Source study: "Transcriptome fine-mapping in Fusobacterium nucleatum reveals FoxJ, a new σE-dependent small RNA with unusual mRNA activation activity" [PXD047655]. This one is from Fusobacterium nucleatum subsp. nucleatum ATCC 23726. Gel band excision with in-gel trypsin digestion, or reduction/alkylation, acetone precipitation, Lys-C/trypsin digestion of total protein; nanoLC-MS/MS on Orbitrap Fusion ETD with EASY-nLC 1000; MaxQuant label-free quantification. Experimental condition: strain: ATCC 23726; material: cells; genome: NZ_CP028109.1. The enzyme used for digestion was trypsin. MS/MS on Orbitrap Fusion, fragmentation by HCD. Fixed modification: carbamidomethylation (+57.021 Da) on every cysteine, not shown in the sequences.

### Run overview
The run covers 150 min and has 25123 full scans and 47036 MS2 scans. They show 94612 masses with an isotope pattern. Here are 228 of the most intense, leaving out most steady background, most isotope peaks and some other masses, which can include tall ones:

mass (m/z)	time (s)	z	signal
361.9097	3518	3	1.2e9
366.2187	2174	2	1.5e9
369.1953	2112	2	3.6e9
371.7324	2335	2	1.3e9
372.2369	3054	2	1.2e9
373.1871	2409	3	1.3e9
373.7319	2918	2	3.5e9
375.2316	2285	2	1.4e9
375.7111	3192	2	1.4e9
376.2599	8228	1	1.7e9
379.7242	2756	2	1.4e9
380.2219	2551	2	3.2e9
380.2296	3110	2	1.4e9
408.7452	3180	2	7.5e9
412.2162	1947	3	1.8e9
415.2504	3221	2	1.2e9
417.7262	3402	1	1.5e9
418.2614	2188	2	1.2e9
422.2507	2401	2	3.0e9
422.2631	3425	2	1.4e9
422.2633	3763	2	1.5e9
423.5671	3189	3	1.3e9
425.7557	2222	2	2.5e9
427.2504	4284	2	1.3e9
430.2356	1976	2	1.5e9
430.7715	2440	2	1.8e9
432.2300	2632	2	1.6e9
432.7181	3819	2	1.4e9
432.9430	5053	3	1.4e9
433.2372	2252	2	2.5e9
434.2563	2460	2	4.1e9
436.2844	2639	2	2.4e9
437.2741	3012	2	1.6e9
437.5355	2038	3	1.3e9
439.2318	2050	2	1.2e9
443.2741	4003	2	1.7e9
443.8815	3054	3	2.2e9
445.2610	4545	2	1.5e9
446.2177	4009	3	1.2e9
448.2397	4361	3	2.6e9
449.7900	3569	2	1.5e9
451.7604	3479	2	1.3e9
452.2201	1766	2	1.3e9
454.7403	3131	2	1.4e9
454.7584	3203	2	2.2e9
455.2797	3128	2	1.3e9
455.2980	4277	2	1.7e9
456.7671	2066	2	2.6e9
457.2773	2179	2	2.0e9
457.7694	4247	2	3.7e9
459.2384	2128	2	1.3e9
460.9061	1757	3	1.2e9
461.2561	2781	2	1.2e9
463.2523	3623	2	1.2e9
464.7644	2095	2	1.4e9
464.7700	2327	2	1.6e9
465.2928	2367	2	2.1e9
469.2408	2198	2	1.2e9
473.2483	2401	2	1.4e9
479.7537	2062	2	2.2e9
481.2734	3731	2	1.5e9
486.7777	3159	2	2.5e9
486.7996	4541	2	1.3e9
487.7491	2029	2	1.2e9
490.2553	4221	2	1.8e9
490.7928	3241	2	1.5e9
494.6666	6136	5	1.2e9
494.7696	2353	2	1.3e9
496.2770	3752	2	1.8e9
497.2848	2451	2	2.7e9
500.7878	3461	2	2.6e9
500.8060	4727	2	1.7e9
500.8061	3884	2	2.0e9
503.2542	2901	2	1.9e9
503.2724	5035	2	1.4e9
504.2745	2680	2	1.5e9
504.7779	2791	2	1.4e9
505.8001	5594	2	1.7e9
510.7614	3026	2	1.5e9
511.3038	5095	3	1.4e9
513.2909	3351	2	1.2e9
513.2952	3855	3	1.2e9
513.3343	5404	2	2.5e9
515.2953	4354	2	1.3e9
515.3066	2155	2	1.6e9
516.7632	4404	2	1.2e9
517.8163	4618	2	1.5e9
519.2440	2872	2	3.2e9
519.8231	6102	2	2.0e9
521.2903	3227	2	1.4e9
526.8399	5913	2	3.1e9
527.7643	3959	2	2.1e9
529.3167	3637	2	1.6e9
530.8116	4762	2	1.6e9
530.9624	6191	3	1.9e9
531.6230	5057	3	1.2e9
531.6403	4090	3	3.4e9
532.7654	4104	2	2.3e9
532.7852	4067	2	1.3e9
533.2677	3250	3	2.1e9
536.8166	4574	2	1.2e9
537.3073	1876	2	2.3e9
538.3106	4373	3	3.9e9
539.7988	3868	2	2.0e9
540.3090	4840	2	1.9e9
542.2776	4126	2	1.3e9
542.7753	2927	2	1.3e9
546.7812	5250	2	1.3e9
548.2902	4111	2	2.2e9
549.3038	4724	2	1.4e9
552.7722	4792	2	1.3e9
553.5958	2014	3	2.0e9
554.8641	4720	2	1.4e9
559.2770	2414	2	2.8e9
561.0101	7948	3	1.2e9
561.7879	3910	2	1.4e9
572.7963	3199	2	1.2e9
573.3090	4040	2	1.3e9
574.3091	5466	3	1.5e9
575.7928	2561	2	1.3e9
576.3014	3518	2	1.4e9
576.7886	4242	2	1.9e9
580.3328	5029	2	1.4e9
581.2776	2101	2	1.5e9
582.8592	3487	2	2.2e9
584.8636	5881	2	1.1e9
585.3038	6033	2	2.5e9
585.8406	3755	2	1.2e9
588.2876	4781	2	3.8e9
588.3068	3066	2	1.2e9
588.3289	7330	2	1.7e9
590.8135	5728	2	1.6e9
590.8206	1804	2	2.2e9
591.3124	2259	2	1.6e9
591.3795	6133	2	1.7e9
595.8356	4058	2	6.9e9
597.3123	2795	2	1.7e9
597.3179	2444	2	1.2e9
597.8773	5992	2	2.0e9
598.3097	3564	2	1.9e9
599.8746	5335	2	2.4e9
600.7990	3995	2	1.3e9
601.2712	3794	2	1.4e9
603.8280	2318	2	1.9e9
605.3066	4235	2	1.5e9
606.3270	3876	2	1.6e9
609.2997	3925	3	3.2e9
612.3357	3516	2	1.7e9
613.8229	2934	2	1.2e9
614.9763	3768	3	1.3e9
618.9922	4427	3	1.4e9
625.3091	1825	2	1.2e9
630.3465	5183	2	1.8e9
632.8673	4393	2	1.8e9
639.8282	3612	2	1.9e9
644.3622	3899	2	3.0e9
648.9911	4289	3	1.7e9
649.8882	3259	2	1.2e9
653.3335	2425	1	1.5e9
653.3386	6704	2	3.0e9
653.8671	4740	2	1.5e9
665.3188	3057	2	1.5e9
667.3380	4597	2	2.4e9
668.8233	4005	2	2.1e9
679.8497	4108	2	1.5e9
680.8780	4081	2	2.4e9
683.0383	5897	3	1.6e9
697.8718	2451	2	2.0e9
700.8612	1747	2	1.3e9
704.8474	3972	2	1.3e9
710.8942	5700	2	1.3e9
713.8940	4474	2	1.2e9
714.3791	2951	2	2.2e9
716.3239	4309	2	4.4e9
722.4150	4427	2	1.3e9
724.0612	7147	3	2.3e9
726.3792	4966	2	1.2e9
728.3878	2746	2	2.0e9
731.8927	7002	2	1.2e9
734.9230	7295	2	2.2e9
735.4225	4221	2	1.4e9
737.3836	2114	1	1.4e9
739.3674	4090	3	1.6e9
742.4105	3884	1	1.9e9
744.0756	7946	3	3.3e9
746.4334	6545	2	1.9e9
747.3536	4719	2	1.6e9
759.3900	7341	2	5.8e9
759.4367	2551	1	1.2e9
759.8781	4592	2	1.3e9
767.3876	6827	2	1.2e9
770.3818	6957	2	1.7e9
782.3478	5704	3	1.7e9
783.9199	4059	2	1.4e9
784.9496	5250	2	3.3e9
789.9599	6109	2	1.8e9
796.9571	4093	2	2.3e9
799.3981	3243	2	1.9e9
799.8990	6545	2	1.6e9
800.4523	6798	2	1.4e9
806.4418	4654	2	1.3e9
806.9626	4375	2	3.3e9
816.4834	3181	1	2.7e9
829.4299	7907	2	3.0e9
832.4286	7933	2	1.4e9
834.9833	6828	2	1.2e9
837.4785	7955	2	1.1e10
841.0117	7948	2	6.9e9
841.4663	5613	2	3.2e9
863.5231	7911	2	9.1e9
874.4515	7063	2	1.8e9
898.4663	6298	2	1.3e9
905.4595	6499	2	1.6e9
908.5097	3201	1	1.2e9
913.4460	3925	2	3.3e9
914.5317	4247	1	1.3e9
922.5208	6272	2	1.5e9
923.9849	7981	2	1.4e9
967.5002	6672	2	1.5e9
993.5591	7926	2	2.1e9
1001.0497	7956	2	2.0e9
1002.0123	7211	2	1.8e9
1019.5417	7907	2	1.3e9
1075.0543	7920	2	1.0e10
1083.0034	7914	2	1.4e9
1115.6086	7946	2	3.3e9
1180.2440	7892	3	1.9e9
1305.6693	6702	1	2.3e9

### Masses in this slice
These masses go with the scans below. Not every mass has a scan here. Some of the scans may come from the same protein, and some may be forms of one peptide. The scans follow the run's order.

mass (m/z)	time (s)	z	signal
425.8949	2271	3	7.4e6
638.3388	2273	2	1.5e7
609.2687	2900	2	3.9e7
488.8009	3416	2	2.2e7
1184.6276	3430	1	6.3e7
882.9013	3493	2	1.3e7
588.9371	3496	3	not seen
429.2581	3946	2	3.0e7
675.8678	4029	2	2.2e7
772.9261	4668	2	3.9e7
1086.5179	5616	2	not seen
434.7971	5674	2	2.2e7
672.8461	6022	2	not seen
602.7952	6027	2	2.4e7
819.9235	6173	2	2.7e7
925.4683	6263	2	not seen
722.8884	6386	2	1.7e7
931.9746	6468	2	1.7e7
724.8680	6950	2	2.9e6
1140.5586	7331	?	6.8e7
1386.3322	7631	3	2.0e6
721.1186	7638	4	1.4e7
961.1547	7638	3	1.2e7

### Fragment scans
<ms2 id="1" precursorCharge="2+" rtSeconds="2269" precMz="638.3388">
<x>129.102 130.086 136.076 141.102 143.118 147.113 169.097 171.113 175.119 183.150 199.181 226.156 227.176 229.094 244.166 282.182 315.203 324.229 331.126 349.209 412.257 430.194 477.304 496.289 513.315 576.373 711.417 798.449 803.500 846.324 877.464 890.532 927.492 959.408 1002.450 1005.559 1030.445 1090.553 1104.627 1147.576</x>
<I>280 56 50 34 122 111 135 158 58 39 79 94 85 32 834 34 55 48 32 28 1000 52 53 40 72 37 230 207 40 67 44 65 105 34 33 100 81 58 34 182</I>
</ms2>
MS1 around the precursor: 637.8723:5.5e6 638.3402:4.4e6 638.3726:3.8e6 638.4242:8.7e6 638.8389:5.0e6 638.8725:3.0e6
Call: KGYESPTPIQR 0.99
Peak labels: 136.08 imm. Y | 169.10 b2-NH3 | 175.12 y1 | 496.29 y4-NH3 | 513.32 y4 | 711.42 y6 | 798.45 y7 | 927.49 y8 | 1090.55 y9 | 1147.58 y10

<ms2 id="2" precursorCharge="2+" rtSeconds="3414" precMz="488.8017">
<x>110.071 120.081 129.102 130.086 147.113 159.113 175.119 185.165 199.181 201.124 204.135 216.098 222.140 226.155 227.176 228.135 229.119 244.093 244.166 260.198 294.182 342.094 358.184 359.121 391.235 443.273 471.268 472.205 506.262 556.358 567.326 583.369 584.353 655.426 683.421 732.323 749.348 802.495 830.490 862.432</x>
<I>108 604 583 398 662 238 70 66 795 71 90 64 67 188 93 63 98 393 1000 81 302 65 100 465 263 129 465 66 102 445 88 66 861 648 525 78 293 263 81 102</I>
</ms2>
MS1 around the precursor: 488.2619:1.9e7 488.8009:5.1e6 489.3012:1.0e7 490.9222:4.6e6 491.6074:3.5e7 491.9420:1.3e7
Call: RNSIIVFK 0.99
Peak labels: 120.08 imm. F | 129.10 y1-H2O | 130.09 y1-NH3 | 147.11 y1 | 294.18 y2 | 358.18 b3 | 443.27 a4 | 471.27 b4 | 556.36 a5 | 567.33 b5-NH3 | 584.35 b5 | 655.43 a6 | 683.42 b6 | 802.50 a7 | 830.49 b7
Probably mixed in: IINEDFPK (2+), giving 227.18 b2 | 244.17 y2 | 391.24 y3 | 506.26 y4 | 749.35 y6 | 862.43 y7

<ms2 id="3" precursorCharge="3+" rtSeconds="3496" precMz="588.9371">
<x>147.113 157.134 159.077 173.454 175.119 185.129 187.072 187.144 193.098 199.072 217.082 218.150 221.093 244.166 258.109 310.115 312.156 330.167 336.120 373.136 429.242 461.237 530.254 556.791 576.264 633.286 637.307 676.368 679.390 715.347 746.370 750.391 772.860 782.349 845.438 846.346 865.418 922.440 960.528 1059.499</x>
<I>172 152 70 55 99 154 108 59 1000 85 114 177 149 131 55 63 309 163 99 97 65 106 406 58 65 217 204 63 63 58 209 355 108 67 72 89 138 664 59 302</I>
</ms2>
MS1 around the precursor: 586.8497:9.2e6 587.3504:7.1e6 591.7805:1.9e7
Call: GYDAEGLHGDIGQNYR 0.99
Peak labels: 159.08 internal DA-CO | 175.12 y1 | 187.07 internal DA | 193.10 a2 | 221.09 b2 | 258.11 internal AEG | 310.12 internal HGD | 336.12 b3 | 373.14 internal DAEG | 530.25 y9++ | 637.31 y5 | 715.35 y13++ | 750.39 y6 | 772.86 y14++ | 865.42 y7 | 922.44 y8 | 1059.50 y9

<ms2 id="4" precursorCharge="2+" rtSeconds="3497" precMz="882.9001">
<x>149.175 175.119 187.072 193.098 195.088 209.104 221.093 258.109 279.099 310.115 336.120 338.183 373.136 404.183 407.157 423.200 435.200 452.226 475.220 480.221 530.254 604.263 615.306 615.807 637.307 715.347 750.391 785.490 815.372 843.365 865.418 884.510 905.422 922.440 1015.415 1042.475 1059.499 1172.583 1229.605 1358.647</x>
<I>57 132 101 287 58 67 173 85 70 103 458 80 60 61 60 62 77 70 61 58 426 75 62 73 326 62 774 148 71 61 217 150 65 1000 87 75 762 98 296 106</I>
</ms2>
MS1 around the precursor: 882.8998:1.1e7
Same neutral mass as scan 3, at another charge and at about the same time. Shared peaks include scan 3's y1, y5, y6, y7, y8, y9, y9++ and y13++.
Call: GYDAEGLHGDIGQNYR 0.99
Peak labels: 175.12 y1 | 187.07 internal DA | 193.10 a2 | 195.09 internal HG | 221.09 b2 | 258.11 internal AEG | 279.10 internal YD | 310.12 internal HGD | 336.12 b3 | 338.18 y2 | 373.14 internal DAEG | 407.16 b4 | 423.20 internal LHGD | 435.20 y3-NH3 | 452.23 y3 | 530.25 y9++ | 615.31 y11++ | 615.81 y11++ isotope | 637.31 y5 | 715.35 y13++ | 750.39 y6 | 815.37 a8 | 843.37 b8 | 865.42 y7 | 922.44 y8 | 1015.42 b10 | 1042.48 y9-NH3 | 1059.50 y9 | 1172.58 y10 | 1229.61 y11 | 1358.65 y12

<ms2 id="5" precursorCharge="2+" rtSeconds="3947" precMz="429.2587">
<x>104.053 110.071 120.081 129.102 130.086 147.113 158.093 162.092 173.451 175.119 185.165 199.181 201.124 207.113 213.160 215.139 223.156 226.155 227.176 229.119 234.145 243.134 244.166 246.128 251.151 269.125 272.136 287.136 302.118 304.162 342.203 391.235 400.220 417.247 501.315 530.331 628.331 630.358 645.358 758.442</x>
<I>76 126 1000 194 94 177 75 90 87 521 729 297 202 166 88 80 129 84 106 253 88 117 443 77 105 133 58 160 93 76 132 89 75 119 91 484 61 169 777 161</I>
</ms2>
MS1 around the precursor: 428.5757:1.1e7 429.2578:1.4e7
Call: VIDLIER 0.99
Peak labels: 158.09 y1-NH3 | 175.12 y1 | 185.17 a2 | 199.18 internal LI-CO | 201.12 internal ID-CO | 213.16 b2 | 215.14 internal IE-CO | 227.18 internal LI | 229.12 internal ID | 243.13 internal IE | 287.14 y2-NH3 | 304.16 y2 | 342.20 internal IDL | 400.22 y3-NH3 | 417.25 y3 | 530.33 y4 | 628.33 y5-NH3 | 645.36 y5 | 758.44 y6

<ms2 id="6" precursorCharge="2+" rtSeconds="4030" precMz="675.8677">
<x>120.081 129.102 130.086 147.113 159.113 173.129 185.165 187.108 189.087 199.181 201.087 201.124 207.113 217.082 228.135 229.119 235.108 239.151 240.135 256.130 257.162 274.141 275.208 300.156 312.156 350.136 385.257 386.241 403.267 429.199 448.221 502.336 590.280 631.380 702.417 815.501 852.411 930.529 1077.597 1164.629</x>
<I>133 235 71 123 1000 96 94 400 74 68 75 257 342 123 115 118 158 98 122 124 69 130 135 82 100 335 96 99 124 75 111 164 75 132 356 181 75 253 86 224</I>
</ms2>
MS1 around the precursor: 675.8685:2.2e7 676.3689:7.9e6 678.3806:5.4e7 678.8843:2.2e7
Call: SVSFDIAEVQKK 0.99
Peak labels: 120.08 imm. F | 129.10 y1-H2O | 130.09 y1-NH3 | 147.11 y1 | 159.11 a2 | 187.11 b2 | 201.09 internal AE | 201.12 internal DI-CO | 207.11 internal SF-CO | 228.14 internal VQ | 229.12 internal DI | 235.11 internal SF | 256.13 b3-H2O | 257.16 internal QK | 274.14 b3 | 275.21 y2 | 300.16 internal DIA | 350.14 internal SFD | 385.26 y3-H2O | 386.24 y3-NH3 | 403.27 y3 | 429.20 internal DIAE | 502.34 y4 | 631.38 y5 | 702.42 y6 | 815.50 y7 | 930.53 y8 | 1077.60 y9 | 1164.63 y10

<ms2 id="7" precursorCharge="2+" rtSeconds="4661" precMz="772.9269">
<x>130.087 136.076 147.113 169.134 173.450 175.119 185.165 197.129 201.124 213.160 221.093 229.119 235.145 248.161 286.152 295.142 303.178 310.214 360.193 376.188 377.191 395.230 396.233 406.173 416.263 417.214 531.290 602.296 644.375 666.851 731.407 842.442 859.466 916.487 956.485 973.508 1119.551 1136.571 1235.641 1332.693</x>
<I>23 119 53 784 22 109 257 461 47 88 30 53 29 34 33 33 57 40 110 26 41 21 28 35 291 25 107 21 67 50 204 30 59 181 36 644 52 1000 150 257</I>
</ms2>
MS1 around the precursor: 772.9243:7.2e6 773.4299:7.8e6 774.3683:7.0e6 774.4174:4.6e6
Call: VIPVYGGQSIDIQR 0.99
Peak labels: 136.08 imm. Y | 169.13 internal PV-CO | 175.12 y1 | 185.17 a2 | 197.13 internal PV | 201.12 internal SI | 213.16 b2 | 221.09 internal YG | 229.12 internal ID | 286.15 y2-NH3 | 303.18 y2 | 310.21 b3 | 360.19 internal PVY | 406.17 internal YGGQ | 416.26 y3 | 417.21 internal PVYG | 531.29 y4 | 602.30 internal PVYGGQ | 644.38 y5 | 666.85 y12++ | 731.41 y6 | 842.44 y7-NH3 | 859.47 y7 | 916.49 y8 | 956.49 y9-NH3 | 973.51 y9 | 1119.55 y10-NH3 | 1136.57 y10 | 1235.64 y11 | 1332.69 y12

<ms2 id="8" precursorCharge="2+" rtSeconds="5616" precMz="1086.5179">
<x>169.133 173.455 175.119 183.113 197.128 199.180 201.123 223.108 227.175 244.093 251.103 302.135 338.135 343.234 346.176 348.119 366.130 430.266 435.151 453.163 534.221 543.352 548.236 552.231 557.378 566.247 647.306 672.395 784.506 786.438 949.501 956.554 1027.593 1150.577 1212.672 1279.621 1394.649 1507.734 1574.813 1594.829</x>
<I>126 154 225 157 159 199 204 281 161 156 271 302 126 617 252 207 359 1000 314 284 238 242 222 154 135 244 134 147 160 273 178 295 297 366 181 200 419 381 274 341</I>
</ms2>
Call: LSYSDVLDESNYNEISPVK 0.99
Peak labels: 169.13 internal PV-CO | 183.11 b2-H2O | 197.13 internal PV | 201.12 b2 | 223.11 internal SY-CO | 244.09 internal NE | 251.10 internal SY | 302.14 internal SDV | 338.14 internal SYS | 343.23 y3 | 346.18 b3-H2O | 348.12 internal YSD-H2O | 366.13 internal YSD | 430.27 y4 | 453.16 internal SYSD | 543.35 y5 | 548.24 b5-H2O | 566.25 b5 | 647.31 b6-H2O | 672.40 y6 | 786.44 y7 | 949.50 y8 | 1150.58 y10 | 1279.62 y11 | 1394.65 y12 | 1507.73 y13

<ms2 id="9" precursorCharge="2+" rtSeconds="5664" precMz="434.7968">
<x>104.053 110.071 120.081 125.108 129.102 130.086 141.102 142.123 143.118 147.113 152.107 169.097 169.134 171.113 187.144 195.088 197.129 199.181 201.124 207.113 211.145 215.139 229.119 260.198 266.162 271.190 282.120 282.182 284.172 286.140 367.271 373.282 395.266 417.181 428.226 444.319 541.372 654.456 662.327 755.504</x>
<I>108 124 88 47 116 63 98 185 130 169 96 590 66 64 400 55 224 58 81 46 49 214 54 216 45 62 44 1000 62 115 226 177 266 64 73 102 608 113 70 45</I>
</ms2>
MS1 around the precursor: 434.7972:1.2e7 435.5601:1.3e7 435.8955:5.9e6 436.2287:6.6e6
Call: LTIPALLK 0.99
Peak labels: 129.10 y1-H2O | 130.09 y1-NH3 | 147.11 y1 | 187.14 a2 | 197.13 b2-H2O | 215.14 b2 | 260.20 y2 | 271.19 y5++ | 282.18 internal IPA | 373.28 y3 | 395.27 internal IPAL | 444.32 y4 | 541.37 y5 | 654.46 y6 | 755.50 y7

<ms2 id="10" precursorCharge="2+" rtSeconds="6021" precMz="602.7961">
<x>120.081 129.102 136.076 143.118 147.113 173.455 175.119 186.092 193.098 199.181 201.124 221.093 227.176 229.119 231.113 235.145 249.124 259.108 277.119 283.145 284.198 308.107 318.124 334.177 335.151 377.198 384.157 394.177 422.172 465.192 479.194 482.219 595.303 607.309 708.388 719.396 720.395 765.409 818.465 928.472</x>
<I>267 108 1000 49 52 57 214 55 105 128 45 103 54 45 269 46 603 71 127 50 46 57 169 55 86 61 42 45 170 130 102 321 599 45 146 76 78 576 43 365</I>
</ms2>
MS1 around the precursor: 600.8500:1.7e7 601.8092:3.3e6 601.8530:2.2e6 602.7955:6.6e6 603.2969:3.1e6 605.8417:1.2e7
Call: EFYGIIFCR 0.99
Peak labels: 120.08 imm. F | 136.08 imm. Y | 175.12 y1 | 193.10 internal YG-CO | 199.18 internal II-CO | 221.09 internal YG | 227.18 internal II | 249.12 a2 | 259.11 b2-H2O | 277.12 b2 | 284.20 internal GII | 308.11 internal FC | 318.12 y2-NH3 | 334.18 internal YGI | 335.15 y2 | 422.17 b3-H2O | 465.19 y3-NH3 | 479.19 b4-H2O | 482.22 y3 | 595.30 y4 | 708.39 y5 | 765.41 y6 | 928.47 y7

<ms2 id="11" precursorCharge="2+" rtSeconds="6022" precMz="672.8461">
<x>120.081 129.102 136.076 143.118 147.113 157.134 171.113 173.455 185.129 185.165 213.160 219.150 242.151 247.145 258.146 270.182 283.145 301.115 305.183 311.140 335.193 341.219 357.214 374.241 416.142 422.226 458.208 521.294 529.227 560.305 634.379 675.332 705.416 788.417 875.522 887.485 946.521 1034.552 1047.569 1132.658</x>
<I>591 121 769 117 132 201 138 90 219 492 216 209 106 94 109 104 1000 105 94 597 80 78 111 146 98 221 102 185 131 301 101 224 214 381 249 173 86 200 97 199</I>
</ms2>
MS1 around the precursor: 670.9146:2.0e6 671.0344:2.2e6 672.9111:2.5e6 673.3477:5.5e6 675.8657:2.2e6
Call: YFFVLDGENIK 0.99
Peak labels: 120.08 imm. F | 129.10 y1-H2O | 136.08 imm. Y | 147.11 y1 | 219.15 internal FV-CO | 247.15 internal FV | 283.15 a2 | 301.12 internal GEN | 311.14 b2 | 357.21 y3-NH3 | 374.24 y3 | 416.14 internal DGEN | 458.21 b3 | 560.31 y5 | 675.33 y6 | 788.42 y7 | 887.49 y8 | 1034.55 y9
Probably mixed in: VLSGLGIAIVSTSK (2+), giving 213.16 b2 | 335.19 y3 | 422.23 y4 | 521.29 y5 | 634.38 y6 | 705.42 y7 | 875.52 y9 | 1132.66 y12

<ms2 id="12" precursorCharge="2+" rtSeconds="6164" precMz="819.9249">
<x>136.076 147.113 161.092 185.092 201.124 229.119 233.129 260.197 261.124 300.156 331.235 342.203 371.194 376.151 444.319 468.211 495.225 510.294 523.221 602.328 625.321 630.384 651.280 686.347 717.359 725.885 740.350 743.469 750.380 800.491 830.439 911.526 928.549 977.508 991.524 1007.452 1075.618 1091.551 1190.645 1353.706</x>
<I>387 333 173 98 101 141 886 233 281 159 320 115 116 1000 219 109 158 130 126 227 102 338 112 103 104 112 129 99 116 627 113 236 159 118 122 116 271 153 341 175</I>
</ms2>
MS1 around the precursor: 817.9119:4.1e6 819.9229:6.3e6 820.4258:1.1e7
Call: TSPYDFQGLGEIALK 0.99
Peak labels: 136.08 imm. Y | 147.11 y1 | 161.09 a2 | 185.09 internal SP | 233.13 internal PY-CO | 260.20 y2 | 261.12 internal PY | 300.16 internal LGE | 331.24 y3 | 371.19 internal GEIA | 376.15 internal PYD | 444.32 y4 | 523.22 internal PYDF | 630.38 y6 | 651.28 internal PYDFQ | 725.89 y13++ | 743.47 y7 | 800.49 y8 | 911.53 y9-NH3 | 928.55 y9 | 1075.62 y10 | 1190.65 y11 | 1353.71 y12

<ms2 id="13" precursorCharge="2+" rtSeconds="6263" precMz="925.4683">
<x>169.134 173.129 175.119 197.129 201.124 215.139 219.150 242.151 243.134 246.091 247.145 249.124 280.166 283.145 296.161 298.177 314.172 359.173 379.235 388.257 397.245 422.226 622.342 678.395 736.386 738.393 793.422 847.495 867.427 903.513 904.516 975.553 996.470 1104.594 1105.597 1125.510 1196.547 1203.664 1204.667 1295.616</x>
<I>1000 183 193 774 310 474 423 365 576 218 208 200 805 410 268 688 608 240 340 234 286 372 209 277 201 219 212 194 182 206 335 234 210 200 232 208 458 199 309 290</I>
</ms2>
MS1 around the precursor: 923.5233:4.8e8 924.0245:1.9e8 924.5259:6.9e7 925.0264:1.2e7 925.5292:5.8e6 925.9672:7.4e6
Call: ELALQVAEEMNSLSTSK 0.99
Peak labels: 215.14 a2 | 243.13 b2 | 296.16 b3-H2O | 314.17 b3 | 422.23 y4 | 622.34 y6 | 736.39 y7 | 867.43 y8 | 996.47 y9 | 1125.51 y10 | 1196.55 y11 | 1295.62 y12

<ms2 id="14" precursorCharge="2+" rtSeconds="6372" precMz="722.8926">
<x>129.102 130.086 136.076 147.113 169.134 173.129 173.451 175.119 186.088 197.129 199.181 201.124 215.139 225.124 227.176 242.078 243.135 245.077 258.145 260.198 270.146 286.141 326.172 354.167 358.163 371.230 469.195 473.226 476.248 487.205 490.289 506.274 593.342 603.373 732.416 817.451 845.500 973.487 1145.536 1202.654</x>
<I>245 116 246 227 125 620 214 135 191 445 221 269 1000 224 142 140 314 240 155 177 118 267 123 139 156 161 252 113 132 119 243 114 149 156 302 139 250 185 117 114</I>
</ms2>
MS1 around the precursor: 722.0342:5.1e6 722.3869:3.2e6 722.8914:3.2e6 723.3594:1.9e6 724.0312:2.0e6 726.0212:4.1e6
Call: EIEDLIEITEIK 0.99
Peak labels: 129.10 y1-H2O | 130.09 y1-NH3 | 147.11 y1 | 199.18 internal LI-CO | 215.14 a2 | 225.12 b2-H2O | 227.18 internal LI | 243.14 b2 | 245.08 internal ED | 260.20 y2 | 354.17 b3-H2O | 358.16 internal IED | 371.23 y3-H2O | 469.20 b4-H2O | 473.23 internal EITE | 487.21 b4 | 490.29 y4 | 603.37 y5 | 732.42 y6 | 845.50 y7 | 1202.65 y10

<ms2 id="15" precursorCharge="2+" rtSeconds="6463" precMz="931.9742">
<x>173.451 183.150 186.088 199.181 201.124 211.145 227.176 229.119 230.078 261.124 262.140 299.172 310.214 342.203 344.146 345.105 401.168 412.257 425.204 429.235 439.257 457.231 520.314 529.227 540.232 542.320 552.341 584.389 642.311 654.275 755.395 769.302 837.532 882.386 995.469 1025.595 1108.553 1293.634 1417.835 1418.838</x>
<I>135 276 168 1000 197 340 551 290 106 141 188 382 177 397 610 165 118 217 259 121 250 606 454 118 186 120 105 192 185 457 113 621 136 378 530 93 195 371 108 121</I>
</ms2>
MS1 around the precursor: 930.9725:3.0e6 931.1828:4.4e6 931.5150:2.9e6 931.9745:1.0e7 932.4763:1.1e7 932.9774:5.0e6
Call: IIDDIGQILIDNDYDK 0.99
Peak labels: 186.09 internal GQ | 199.18 a2 | 201.12 internal ID-CO | 227.18 b2 | 229.12 internal ID | 230.08 internal DN | 262.14 y2 | 299.17 internal IGQ | 342.20 b3 | 344.15 internal IDD | 345.11 internal DND | 401.17 internal DDIG | 412.26 internal IGQI | 425.20 y3 | 429.24 a4 | 457.23 b4 | 540.23 y4 | 654.28 y5 | 755.40 b7 | 769.30 y6 | 882.39 y7 | 995.47 y8 | 1108.55 y9 | 1293.63 y11

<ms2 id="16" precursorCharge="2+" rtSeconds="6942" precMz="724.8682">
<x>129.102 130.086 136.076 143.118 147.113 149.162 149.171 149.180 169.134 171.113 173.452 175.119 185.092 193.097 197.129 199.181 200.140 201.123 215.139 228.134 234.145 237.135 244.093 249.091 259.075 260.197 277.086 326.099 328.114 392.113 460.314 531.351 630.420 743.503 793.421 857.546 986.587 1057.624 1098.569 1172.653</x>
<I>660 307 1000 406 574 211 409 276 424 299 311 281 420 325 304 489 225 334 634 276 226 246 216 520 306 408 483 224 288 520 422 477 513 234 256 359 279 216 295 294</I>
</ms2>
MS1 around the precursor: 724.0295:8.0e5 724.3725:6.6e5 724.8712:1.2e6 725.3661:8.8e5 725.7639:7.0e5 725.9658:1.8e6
Call: M[Oxidation]EDAENIVASLLK 0.99
Peak labels: 129.10 y1-H2O | 130.09 y1-NH3 | 147.11 y1 | 249.09 a2 | 259.08 b2-H2O | 260.20 y2 | 277.09 b2 | 328.11 b3-CH4SO | 392.11 b3 | 460.31 y4 | 531.35 y5 | 630.42 y6 | 743.50 y7 | 857.55 y8 | 986.59 y9 | 1057.62 y10 | 1172.65 y11

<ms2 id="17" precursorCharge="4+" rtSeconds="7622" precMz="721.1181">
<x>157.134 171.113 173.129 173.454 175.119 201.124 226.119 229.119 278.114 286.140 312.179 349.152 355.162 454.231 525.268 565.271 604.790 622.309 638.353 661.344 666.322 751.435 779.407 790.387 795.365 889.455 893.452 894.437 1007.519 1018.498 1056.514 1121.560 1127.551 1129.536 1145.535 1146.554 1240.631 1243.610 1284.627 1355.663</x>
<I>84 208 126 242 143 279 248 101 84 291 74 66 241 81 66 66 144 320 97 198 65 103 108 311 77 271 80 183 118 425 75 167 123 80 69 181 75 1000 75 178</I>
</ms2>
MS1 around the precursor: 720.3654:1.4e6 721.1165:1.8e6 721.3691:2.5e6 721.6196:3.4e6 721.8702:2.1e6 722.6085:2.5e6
Call: GIDINDLSHVINYAIPQEVESYVHR 0.90
Peak labels: 171.11 b2 | 173.13 internal LS-CO | 175.12 y1 | 201.12 internal LS | 226.12 internal PQ | 229.12 internal ID | 278.11 internal NY | 286.14 b3 | 312.18 y2 | 349.15 internal NYA | 355.16 internal PQE | 454.23 internal PQEV | 565.27 y9-NH3++ | 622.31 y10++ | 661.34 y5 | 790.39 y6 | 889.46 y7 | 1018.50 y8 | 1129.54 y9-NH3 | 1146.55 y9 | 1243.61 y10

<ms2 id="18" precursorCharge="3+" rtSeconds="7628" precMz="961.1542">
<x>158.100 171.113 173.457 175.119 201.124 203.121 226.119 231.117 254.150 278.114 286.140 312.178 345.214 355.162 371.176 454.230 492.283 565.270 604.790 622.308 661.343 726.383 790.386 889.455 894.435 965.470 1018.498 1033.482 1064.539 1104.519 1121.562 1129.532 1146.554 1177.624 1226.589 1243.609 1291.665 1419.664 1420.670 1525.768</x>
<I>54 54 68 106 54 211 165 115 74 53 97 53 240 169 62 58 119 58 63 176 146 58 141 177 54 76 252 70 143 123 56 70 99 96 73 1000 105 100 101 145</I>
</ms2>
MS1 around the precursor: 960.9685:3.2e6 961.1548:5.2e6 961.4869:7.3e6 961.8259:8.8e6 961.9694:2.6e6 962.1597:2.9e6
The same neutral mass as scan 17, in a different charge state and at about the same time. Recurring here: scan 17's y2, y5, y6, y7, y8, y9, y10 and y10++.
Call: GIDINDLSHVINYAIPQEVESYVHR 0.99
Peak labels: 171.11 b2 | 175.12 y1 | 201.12 internal LS | 226.12 internal PQ | 278.11 internal NY | 286.14 b3 | 312.18 y2 | 355.16 internal PQE | 454.23 internal PQEV | 565.27 y9-NH3++ | 622.31 y10++ | 661.34 y5 | 790.39 y6 | 889.46 y7 | 965.47 b9 | 1018.50 y8 | 1064.54 b10 | 1129.53 y9-NH3 | 1146.55 y9 | 1177.62 b11 | 1226.59 y10-NH3 | 1243.61 y10 | 1291.67 b12 | 1525.77 b14
Probably mixed in: MVGTLSDIACFSFFPTK (2+), giving 231.12 b2 | 345.21 y3 | 492.28 y4 | 726.38 y6 | 1033.48 y8 | 1104.52 y9 | 1419.66 y12

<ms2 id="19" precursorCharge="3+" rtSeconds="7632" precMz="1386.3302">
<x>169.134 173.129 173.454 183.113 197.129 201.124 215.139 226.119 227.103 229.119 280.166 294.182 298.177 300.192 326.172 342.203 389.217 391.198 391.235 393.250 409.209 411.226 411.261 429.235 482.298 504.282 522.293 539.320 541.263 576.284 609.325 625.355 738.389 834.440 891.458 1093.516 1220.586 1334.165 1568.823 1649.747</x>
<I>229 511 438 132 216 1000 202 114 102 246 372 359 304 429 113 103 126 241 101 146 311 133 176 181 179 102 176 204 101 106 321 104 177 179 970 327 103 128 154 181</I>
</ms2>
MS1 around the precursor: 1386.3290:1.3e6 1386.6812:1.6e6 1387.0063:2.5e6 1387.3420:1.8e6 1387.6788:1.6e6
Call: SLVEPVTLAGIFAGAN[Deamidated]GAMVEVHENPDCALSDGPQSLDFK 0.75 / SLVEPVTLAGIFAGANGAMVEVHEN[Deamidated]PDCALSDGPQSLDFK 0.10
Peak labels for the first candidate: 169.13 internal PV-CO | 173.13 a2 | 183.11 b2-H2O | 197.13 internal PV | 201.12 b2 | 215.14 internal TL | 226.12 internal PQ | 227.10 internal EP | 229.12 internal VE | 280.17 internal PVT-H2O | 294.18 y2 | 298.18 internal PVT | 300.19 b3 | 326.17 internal VEP | 342.20 internal LVE | 389.22 internal AGIF | 391.20 y3-H2O | 409.21 y3 | 411.23 b4-H2O | 411.26 internal PVTL | 429.24 b4 | 482.30 internal PVTLA | 504.28 y4-H2O | 522.29 y4 | 539.32 internal PVTLAG | 541.26 internal PQSLD | 609.33 y5 | 625.36 b6 | 834.44 y7 | 891.46 y8 | 1093.52 y10 | 1649.75 y15

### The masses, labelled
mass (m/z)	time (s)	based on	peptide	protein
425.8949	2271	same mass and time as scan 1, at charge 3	KGYESPTPIQR	RNA helicase (D5RDE1)
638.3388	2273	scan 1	KGYESPTPIQR	RNA helicase (D5RDE1)
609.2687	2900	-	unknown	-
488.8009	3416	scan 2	RNSIIVFK	lepB
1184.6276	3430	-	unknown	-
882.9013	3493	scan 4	GYDAEGLHGDIGQNYR	RNA helicase (D5RDE1)
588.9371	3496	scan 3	GYDAEGLHGDIGQNYR	RNA helicase (D5RDE1)
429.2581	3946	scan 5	VIDLIER	RNA helicase (D5RDE1)
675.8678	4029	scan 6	SVSFDIAEVQKK	lepB
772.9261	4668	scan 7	VIPVYGGQSIDIQR	RNA helicase (D5RDE1)
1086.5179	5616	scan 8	LSYSDVLDESNYNEISPVK	RNA helicase (D5RDE1)
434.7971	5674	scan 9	LTIPALLK	RNA helicase (D5RDE1)
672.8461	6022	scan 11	YFFVLDGENIK	aroF
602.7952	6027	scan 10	EFYGIIFCR	RNA helicase (D5RDE1)
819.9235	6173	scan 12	TSPYDFQGLGEIALK	aroF
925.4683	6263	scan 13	ELALQVAEEMNSLSTSK	RNA helicase (D5RDE1)
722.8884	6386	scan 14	EIEDLIEITEIK	aroF
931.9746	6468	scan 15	IIDDIGQILIDNDYDK	RNA helicase (D5RDE1)
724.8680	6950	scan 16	M[Oxidation]EDAENIVASLLK	RNA helicase (D5RDE1)
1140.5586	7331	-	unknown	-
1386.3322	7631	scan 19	SLVEPVTLAGIFAGAN[Deamidated]GAMVEVHENPDCALSDGPQSLDFK (uncertain)	aroF
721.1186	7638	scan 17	GIDINDLSHVINYAIPQEVESYVHR	RNA helicase (D5RDE1)
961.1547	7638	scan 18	GIDINDLSHVINYAIPQEVESYVHR	RNA helicase (D5RDE1)

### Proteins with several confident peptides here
- Scans 1, 3, 4, 5, 7, 8, 9, 10, 13, 15, 16, 17 and 18: 11 peptides of RNA helicase (HMPREF0397_1226, D5RDE1). These scans cover residues 26-44, 87-103, 107-120, 137-143, 246-254, 270-285, 309-333, 388-403 and 414-445 of its 528 residues.
- Scans 2 and 6: 2 peptides of Signal peptidase I (lepB, D5RBX7). These scans cover residues 124-131 and 204-215 of its 312 residues.
- Scans 11, 12, 14 and 19: 4 peptides of 3-deoxy-7-phosphoheptulonate synthase (aroF, D5RB66). These scans cover residues 25-35, 52-63, 131-145 and 275-314 of its 334 residues.